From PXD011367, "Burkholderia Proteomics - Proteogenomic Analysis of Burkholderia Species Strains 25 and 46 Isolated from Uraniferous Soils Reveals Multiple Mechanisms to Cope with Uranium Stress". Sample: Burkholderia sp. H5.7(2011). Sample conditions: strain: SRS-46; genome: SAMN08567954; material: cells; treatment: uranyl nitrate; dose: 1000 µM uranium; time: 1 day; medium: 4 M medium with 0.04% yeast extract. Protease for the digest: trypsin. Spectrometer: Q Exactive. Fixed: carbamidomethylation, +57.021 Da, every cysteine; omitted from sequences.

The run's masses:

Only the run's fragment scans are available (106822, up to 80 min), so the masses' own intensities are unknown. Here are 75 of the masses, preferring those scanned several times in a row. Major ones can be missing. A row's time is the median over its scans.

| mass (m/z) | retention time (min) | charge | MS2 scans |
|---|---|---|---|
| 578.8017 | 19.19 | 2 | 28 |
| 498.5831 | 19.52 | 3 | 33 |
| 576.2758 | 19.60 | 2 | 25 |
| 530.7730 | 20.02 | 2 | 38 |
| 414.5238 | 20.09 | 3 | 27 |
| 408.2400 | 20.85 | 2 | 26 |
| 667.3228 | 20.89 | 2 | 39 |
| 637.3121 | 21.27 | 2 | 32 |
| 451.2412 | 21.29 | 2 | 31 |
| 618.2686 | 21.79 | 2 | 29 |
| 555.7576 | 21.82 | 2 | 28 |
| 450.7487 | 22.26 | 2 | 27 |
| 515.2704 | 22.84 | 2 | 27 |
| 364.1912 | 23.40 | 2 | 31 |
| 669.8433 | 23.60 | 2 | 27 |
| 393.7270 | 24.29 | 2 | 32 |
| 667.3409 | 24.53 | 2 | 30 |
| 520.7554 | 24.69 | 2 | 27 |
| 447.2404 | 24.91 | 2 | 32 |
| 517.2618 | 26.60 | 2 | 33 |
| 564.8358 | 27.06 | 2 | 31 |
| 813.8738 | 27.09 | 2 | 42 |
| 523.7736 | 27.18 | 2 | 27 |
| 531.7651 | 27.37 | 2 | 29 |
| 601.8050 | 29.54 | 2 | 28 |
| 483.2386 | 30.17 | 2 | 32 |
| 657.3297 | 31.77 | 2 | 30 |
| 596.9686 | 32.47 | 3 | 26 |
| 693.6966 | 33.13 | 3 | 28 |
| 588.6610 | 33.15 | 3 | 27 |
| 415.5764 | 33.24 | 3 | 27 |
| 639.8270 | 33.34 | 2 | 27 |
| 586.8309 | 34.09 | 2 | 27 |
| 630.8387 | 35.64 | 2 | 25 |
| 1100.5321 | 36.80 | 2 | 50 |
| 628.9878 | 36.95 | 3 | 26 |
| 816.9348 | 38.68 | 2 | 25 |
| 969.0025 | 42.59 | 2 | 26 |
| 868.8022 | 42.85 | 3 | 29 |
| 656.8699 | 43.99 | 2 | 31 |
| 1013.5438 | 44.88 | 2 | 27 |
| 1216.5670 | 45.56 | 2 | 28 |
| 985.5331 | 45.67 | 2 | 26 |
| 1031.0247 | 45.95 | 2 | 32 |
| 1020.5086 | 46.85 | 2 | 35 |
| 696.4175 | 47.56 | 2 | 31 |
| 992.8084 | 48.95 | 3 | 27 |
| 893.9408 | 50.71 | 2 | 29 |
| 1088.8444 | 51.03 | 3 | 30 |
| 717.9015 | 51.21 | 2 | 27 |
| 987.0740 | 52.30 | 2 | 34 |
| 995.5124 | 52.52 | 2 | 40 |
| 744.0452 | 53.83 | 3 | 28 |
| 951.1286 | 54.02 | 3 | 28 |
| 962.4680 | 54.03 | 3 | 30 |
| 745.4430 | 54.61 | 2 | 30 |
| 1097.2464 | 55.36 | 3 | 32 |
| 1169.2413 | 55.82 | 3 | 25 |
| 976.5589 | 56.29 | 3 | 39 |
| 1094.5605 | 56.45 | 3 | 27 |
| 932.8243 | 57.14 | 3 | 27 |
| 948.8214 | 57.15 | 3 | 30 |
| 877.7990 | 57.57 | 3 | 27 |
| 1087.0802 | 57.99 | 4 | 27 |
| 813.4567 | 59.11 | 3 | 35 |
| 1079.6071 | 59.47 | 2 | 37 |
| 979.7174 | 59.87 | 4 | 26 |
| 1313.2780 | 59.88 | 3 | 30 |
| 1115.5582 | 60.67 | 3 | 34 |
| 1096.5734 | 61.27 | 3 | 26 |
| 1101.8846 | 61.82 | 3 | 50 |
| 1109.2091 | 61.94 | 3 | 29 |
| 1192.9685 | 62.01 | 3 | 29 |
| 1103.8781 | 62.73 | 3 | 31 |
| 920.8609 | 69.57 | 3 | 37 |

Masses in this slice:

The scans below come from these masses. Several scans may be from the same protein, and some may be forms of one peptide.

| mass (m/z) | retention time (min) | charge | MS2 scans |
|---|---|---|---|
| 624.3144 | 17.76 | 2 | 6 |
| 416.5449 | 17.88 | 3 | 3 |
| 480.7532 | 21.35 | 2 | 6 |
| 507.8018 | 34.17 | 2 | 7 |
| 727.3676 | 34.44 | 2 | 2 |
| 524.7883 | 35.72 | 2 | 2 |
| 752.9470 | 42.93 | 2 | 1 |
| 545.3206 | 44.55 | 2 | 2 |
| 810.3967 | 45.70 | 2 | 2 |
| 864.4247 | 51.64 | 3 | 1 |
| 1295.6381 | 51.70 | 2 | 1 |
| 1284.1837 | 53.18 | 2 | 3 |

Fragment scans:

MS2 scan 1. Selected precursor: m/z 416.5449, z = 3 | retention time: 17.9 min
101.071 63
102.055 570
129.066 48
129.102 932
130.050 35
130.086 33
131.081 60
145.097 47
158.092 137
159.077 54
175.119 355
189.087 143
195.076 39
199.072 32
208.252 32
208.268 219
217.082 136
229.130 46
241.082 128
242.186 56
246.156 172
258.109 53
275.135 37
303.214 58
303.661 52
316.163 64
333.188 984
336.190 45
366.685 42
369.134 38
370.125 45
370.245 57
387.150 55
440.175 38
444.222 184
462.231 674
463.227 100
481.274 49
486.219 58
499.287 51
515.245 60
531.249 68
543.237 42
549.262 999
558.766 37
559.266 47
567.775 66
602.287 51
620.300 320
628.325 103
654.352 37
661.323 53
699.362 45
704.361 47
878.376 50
Fragment matches:
175.119 → y1 +R
246.156 → y2 +A
333.188 → y3 +S
462.231 → y4 +E
549.262 → y5 +S
275.135 → y5++
620.300 → y6 +A
567.775 → y10++
242.186 → b2 +LK
370.245 → b3 +Q
499.287 → b4 +E
628.325 → b5 +E
699.362 → b6 +A
158.092 → y1-NH3
229.130 → y2-NH3
316.163 → y3-NH3
444.222 → y4-H2O
531.249 → y5-H2O
602.287 → y6-H2O
558.766 → y10-H2O++
481.274 → b4-H2O
131.081 → internal-AS-CO
159.077 → internal-AS
189.087 → internal-SE-CO
199.072 → internal-SE-H2O
217.082 → internal-SE
258.109 → internal-QE
387.150 → internal-QEE
515.245 → internal-KQEE
101.071 → imm Q
102.055 → imm E
559.266 → y10-H2O++ iso1
Candidates:
1. LKQEEASESAR (99%)

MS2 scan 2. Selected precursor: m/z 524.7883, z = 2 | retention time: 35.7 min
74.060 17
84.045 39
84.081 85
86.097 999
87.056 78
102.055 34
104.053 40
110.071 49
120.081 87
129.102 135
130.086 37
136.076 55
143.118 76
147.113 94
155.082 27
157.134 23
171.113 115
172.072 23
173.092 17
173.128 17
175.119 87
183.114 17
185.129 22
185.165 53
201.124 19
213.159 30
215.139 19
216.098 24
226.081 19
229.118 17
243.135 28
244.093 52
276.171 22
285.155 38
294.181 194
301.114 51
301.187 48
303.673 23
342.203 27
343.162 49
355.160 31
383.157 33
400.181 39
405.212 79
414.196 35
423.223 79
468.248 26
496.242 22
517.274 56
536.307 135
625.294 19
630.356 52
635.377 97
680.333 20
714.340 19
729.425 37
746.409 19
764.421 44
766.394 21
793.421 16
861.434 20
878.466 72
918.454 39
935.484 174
Fragment matches:
147.113 → y1 +K
294.181 → y2 +F
423.223 → y3 +E
536.307 → y4 +I
635.377 → y5 +V
764.421 → y6 +E
878.466 → y7 +N
935.484 → y8 +G
468.248 → y8++
171.113 → b2 +LG
285.155 → b3 +N
414.196 → b4 +E
129.102 → y1-H2O
130.086 → y1-NH3
276.171 → y2-H2O
405.212 → y3-H2O
746.409 → y6-H2O
861.434 → y7-NH3
918.454 → y8-NH3
496.242 → b5-NH3
143.118 → a2
172.072 → internal-GN
185.165 → internal-VI-CO
201.124 → internal-EV-CO
213.159 → internal-VI
215.139 → internal-IE-CO
216.098 → internal-NE-CO
226.081 → internal-NE-H2O
229.118 → internal-EV
243.135 → internal-IE
244.093 → internal-NE
301.114 → internal-GNE
342.203 → internal-EVI
343.162 → internal-NEV
400.181 → internal-GNEV
84.045 → imm E-H2O
84.081 → imm K-NH3
86.097 → imm L/I
87.056 → imm N
102.055 → imm E
120.081 → imm F
Candidates:
1. LGNEVIEFK (99%)

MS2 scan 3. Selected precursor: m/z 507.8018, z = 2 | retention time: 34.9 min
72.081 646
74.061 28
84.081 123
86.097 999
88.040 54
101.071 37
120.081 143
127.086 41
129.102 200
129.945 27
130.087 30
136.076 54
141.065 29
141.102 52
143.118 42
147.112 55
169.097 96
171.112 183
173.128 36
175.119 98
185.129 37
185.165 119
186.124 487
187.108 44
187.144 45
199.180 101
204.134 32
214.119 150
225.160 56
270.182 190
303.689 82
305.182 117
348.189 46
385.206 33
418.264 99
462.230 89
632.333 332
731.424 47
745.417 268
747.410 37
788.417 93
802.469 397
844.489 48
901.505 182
Fragment matches:
147.112 → y1 +K
204.134 → y2 +G
348.189 → y4 +GS
462.230 → y5 +N
632.333 → y7 +GL
745.417 → y8 +L
844.489 → y9 +V
901.505 → y10 +G
171.112 → b2 +IG
270.182 → b3 +V
129.102 → y1-H2O
130.087 → y1-NH3
186.124 → y2-H2O
187.108 → y2-NH3
143.118 → a2
72.081 → imm V
84.081 → imm K-NH3
86.097 → imm L/I
Candidates:
1. IGVLGLNGSGK (99%)
Likely co-fragmented peptide: NVAEAIISAK [z=2] - b2 214.119, y3 305.182, y4 418.264, y7 731.424, y8 802.469

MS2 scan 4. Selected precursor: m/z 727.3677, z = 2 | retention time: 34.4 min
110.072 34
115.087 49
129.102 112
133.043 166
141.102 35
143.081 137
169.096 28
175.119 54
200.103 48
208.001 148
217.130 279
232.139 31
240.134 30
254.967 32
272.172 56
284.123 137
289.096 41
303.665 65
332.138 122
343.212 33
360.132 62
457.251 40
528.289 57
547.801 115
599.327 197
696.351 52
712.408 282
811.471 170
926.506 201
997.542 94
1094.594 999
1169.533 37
Fragment matches:
175.119 → y1 +R
272.172 → y2 +P
343.212 → y3 +A
457.251 → y4 +N
528.289 → y5 +A
599.327 → y6 +A
712.408 → y7 +L
811.471 → y8 +V
926.506 → y9 +D
997.542 → y10 +A
1094.594 → y11 +P
547.801 → y11++
143.081 → b2 +AA
200.103 → b3 +G
360.132 → b4 +C
115.087 → a2
332.138 → a4
141.102 → internal-PA-CO
169.096 → internal-PA
284.123 → internal-PAD
289.096 → internal-AGC
133.043 → imm C(cam)
Candidates:
1. AAGCPADVLAANAPR (99%)

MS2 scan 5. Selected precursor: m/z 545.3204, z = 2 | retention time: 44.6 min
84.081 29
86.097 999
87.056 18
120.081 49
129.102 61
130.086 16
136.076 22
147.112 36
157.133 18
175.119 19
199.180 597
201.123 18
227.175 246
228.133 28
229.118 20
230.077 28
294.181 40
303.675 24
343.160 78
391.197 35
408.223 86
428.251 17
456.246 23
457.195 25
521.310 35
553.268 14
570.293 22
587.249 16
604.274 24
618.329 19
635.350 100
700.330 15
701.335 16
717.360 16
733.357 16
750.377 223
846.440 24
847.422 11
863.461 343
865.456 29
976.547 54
Fragment matches:
147.112 → y1 +K
294.181 → y2 +F
408.223 → y3 +N
521.310 → y4 +L
635.350 → y5 +N
750.377 → y6 +D
863.461 → y7 +I
976.547 → y8 +L
227.175 → b2 +LL
129.102 → y1-H2O
130.086 → y1-NH3
391.197 → y3-NH3
618.329 → y5-NH3
733.357 → y6-NH3
846.440 → y7-NH3
199.180 → a2
201.123 → internal-ID-CO
228.133 → internal-NL
229.118 → internal-ID
230.077 → internal-DN
343.160 → internal-IDN
456.246 → internal-LIDN
84.081 → imm K-NH3
86.097 → imm L/I
87.056 → imm N
120.081 → imm F
Candidates:
1. LLIDNLNFK (99%)

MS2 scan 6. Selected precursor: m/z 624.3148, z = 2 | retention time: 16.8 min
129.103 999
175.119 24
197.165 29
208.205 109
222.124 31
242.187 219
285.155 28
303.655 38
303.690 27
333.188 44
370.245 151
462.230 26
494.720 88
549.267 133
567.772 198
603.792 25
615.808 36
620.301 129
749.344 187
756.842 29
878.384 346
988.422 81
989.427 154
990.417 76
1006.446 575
The same neutral mass as scan 1, in a different charge state. Recurring here: scan 1's b2, b3, y1, y3, y4, y5, y6 and y10++.
Fragment matches:
175.119 → y1 +R
333.188 → y3 +SA
462.230 → y4 +E
549.267 → y5 +S
620.301 → y6 +A
749.344 → y7 +E
878.384 → y8 +E
1006.446 → y9 +Q
567.772 → y10++ +K
242.187 → b2 +LK
370.245 → b3 +Q
494.720 → y9-H2O++
Candidates:
1. LKQEEASESAR (99%)

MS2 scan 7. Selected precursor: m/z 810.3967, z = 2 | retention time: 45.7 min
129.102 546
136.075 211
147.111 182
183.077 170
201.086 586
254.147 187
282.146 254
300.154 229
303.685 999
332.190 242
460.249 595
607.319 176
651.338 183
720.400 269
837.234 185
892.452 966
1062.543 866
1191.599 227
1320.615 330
Fragment matches:
147.111 → y1 +K
332.190 → y3 +AN
460.249 → y4 +Q
607.319 → y5 +F
720.400 → y6 +L
892.452 → y8 +GD
1062.543 → y10 +GL
1191.599 → y11 +E
1320.615 → y12 +E
201.086 → b2 +EA
300.154 → b3 +V
129.102 → y1-H2O
183.077 → b2-H2O
282.146 → b3-H2O
Candidates:
1. EAVEEGLGDLFQANK (99%)

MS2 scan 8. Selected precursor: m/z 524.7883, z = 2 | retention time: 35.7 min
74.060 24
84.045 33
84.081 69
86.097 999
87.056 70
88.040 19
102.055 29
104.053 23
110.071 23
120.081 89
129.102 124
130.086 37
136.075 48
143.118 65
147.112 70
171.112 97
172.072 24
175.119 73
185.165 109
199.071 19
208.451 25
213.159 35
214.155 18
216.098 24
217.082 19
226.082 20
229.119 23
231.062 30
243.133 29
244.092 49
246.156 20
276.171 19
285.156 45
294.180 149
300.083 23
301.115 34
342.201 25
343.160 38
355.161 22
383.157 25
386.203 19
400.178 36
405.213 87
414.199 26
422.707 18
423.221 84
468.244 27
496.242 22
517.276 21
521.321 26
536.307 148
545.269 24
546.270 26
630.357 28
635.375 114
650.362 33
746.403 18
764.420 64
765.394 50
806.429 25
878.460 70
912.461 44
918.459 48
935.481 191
The same precursor as scan 2 and at about the same time. Shared peaks include scan 2's y2, y3, y4, y5, y6, y7, y8 and y8++.
Fragment matches:
147.112 → y1 +K
294.180 → y2 +F
423.221 → y3 +E
536.307 → y4 +I
635.375 → y5 +V
764.420 → y6 +E
878.460 → y7 +N
935.481 → y8 +G
468.244 → y8++
171.112 → b2 +LG
285.156 → b3 +N
414.199 → b4 +E
129.102 → y1-H2O
130.086 → y1-NH3
276.171 → y2-H2O
405.213 → y3-H2O
746.403 → y6-H2O
918.459 → y8-NH3
496.242 → b5-NH3
143.118 → a2
386.203 → a4
172.072 → internal-GN
185.165 → internal-VI-CO
213.159 → internal-VI
216.098 → internal-NE-CO
226.082 → internal-NE-H2O
229.119 → internal-EV
243.133 → internal-IE
244.092 → internal-NE
301.115 → internal-GNE
342.201 → internal-EVI
343.160 → internal-NEV
84.045 → imm E-H2O
84.081 → imm K-NH3
86.097 → imm L/I
87.056 → imm N
102.055 → imm E
120.081 → imm F
Candidates:
1. LGNEVIEFK (99%)

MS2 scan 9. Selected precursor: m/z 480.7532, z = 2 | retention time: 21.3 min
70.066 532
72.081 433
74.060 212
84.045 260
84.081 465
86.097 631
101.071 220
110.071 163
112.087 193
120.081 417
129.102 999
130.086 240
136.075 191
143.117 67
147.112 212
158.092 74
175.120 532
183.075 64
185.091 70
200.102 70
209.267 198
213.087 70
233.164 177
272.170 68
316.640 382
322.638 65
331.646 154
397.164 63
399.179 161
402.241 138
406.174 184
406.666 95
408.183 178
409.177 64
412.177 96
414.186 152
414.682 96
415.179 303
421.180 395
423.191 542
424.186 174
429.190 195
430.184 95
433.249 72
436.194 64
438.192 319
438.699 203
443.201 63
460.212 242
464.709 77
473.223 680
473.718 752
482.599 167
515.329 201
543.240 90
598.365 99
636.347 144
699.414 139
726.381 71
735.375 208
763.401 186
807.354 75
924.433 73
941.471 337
Fragment matches: no ion series assigned
Candidates: no confident match

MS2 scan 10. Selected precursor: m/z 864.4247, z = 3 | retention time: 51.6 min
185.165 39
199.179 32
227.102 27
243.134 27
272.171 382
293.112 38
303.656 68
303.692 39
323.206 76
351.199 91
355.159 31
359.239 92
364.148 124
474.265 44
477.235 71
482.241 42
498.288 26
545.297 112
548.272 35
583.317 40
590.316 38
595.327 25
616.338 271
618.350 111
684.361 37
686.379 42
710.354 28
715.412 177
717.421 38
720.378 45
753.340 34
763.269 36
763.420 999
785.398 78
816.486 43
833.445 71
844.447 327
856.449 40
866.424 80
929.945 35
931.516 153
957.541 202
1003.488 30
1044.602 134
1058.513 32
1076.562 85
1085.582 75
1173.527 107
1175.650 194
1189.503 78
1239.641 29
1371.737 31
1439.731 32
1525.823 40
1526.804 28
Fragment matches:
359.239 → y3 +ALR
474.265 → y4 +D
545.297 → y5 +A
616.338 → y6 +A
715.412 → y7 +V
844.447 → y8 +E
957.541 → y9 +L
1085.582 → y10 +Q
1439.731 → y13 +PEQ
720.378 → y13++
1526.804 → y14 +S
293.112 → b2 +YE
364.148 → b3 +A
477.235 → b4 +I
590.316 → b5 +L
355.159 → internal-PEQ
Candidates:
1. YEAILASSDGGSPEQQLEVAADALR with an M+1 precursor (99%)

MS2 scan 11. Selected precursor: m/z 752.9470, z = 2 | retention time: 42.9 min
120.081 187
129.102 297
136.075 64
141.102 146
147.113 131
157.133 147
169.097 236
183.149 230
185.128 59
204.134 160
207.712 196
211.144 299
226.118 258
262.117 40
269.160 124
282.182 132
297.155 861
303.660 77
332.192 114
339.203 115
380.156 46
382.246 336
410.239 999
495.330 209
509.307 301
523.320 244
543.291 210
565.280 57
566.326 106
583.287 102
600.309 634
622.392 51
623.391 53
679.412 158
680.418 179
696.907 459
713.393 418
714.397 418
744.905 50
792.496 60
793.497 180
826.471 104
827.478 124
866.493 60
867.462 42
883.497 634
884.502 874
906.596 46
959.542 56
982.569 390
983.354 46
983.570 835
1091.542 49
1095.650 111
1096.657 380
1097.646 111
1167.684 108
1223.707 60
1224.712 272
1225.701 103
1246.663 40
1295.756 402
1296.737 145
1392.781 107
Fragment matches:
147.113 → y1 +K
204.134 → y2 +G
332.192 → y4 +GA
543.291 → y6 +PN
600.309 → y7 +G
713.393 → y8 +I
826.471 → y9 +I
883.497 → y10 +G
982.569 → y11 +V
1095.650 → y12 +I
1223.707 → y14 +GA
211.144 → b2 +IP
282.182 → b3 +A
339.203 → b4 +G
410.239 → b5 +A
523.320 → b6 +I
622.392 → b7 +V
679.412 → b8 +G
792.496 → b9 +I
129.102 → y1-H2O
583.287 → y7-NH3
183.149 → a2
382.246 → a5
495.330 → a6
226.118 → internal-PAG
297.155 → internal-PAGA
509.307 → internal-PAGAIV
Candidates:
1. IPAGAIVGIIGPNGAGK (99%)

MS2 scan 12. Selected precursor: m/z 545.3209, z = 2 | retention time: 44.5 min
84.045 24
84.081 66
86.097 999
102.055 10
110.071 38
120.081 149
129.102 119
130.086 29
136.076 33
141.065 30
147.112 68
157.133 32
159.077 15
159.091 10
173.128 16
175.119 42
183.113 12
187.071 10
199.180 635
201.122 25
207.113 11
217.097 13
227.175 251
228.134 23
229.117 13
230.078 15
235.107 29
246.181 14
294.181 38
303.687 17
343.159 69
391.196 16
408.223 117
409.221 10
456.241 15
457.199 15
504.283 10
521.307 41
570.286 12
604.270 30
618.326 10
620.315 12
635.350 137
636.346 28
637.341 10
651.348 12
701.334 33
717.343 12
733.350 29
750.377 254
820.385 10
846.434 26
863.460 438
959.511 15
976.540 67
The same precursor as scan 5 and at about the same time. Shared peaks include scan 5's y1, y2, y3, y4, y5, y6, y7 and y8.
Fragment matches:
147.112 → y1 +K
294.181 → y2 +F
408.223 → y3 +N
521.307 → y4 +L
635.350 → y5 +N
750.377 → y6 +D
863.460 → y7 +I
976.540 → y8 +L
227.175 → b2 +LL
129.102 → y1-H2O
130.086 → y1-NH3
391.196 → y3-NH3
504.283 → y4-NH3
618.326 → y5-NH3
733.350 → y6-NH3
846.434 → y7-NH3
959.511 → y8-NH3
199.180 → a2
201.122 → internal-ID-CO
228.134 → internal-NL
229.117 → internal-ID
230.078 → internal-DN
343.159 → internal-IDN
456.241 → internal-LIDN
84.081 → imm K-NH3
86.097 → imm L/I
120.081 → imm F
Candidates:
1. LLIDNLNFK (99%)

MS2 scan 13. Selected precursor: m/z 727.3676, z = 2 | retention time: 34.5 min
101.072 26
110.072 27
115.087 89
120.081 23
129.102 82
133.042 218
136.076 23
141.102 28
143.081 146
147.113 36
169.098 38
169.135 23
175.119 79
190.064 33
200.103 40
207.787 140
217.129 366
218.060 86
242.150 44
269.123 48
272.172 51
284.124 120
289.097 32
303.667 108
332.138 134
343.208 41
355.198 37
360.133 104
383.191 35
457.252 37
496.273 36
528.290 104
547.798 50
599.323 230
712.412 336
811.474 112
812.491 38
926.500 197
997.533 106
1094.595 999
Same precursor as scan 4 and at about the same time. Shared peaks include that scan's y5, y6, y7, y8, y9, y10, y11 and y11++.
Fragment matches:
175.119 → y1 +R
272.172 → y2 +P
343.208 → y3 +A
457.252 → y4 +N
528.290 → y5 +A
599.323 → y6 +A
712.412 → y7 +L
811.474 → y8 +V
926.500 → y9 +D
997.533 → y10 +A
1094.595 → y11 +P
547.798 → y11++
143.081 → b2 +AA
200.103 → b3 +G
360.133 → b4 +C
115.087 → a2
332.138 → a4
141.102 → internal-PA-CO
169.098 → internal-PA
190.064 → internal-GC-CO
218.060 → internal-GC
284.124 → internal-PAD
289.097 → internal-AGC
383.191 → internal-PADV
496.273 → internal-PADVL
133.042 → imm C(cam)
Candidates:
1. AAGCPADVLAANAPR (99%)

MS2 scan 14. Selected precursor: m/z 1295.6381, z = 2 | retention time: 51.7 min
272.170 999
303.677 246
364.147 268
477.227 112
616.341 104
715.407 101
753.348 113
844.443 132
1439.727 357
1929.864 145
Fragment matches:
616.341 → y6
715.407 → y7 +V
844.443 → y8 +E
1439.727 → y13
1929.864 → y19
364.147 → b3 +YEA
477.227 → b4 +I
Candidates:
1. YEAILASSDGGSPEQQLEVAADALR (90%)

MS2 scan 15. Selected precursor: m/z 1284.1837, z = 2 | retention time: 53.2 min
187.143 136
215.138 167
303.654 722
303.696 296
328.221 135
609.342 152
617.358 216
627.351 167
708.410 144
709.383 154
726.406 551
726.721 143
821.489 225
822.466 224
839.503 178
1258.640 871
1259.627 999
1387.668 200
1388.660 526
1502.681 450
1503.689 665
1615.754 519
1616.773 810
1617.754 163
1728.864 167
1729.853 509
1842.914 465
Fragment matches:
617.358 → y5
1258.640 → y11
1387.668 → y12 +E
1502.681 → y13 +D
1615.754 → y14 +L
1728.864 → y15 +L
215.138 → b2 +TL
328.221 → b3 +I
627.351 → b7
726.406 → b8 +V
839.503 → b9 +L
609.342 → b7-H2O
708.410 → b8-H2O
709.383 → b8-NH3
821.489 → b9-H2O
822.466 → b9-NH3
187.143 → a2
1503.689 → y13 iso1
Candidates:
1. TLIAGGNVLLLDEPSNDLDVETLR (90%)

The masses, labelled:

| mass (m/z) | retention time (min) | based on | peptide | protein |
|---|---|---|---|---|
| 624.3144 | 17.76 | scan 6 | LKQEEASESAR | ettA |
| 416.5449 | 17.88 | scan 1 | LKQEEASESAR | ettA |
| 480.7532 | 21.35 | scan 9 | not assigned | - |
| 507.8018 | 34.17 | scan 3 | IGVLGLNGSGK | ettA |
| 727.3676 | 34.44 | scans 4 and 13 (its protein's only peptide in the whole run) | AAGCPADVLAANAPR | Transmembrane protein (A0A118KZ01) (rests on one peptide) |
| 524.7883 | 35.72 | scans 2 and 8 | LGNEVIEFK | ettA |
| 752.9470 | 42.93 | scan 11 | IPAGAIVGIIGPNGAGK | ettA |
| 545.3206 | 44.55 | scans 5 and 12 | LLIDNLNFK | ettA |
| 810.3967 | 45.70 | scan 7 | EAVEEGLGDLFQANK | ettA |
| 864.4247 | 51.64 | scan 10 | YEAILASSDGGSPEQQLEVAADALR with an M+1 precursor | ettA |
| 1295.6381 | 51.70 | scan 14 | YEAILASSDGGSPEQQLEVAADALR | ettA |
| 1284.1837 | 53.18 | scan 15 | TLIAGGNVLLLDEPSNDLDVETLR | ettA |

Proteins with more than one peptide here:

- Scans 1, 2, 3, 5, 6, 7, 8, 10, 11, 12, 14 and 15: 8 peptides of Energy-dependent translational throttle protein EttA (ettA, A0AB74D8T8, Burkholderia ubonensis). These scans cover residues 35-45, 88-102, 128-152, 255-265, 319-327, 337-362 and 458-481 of its 555 residues.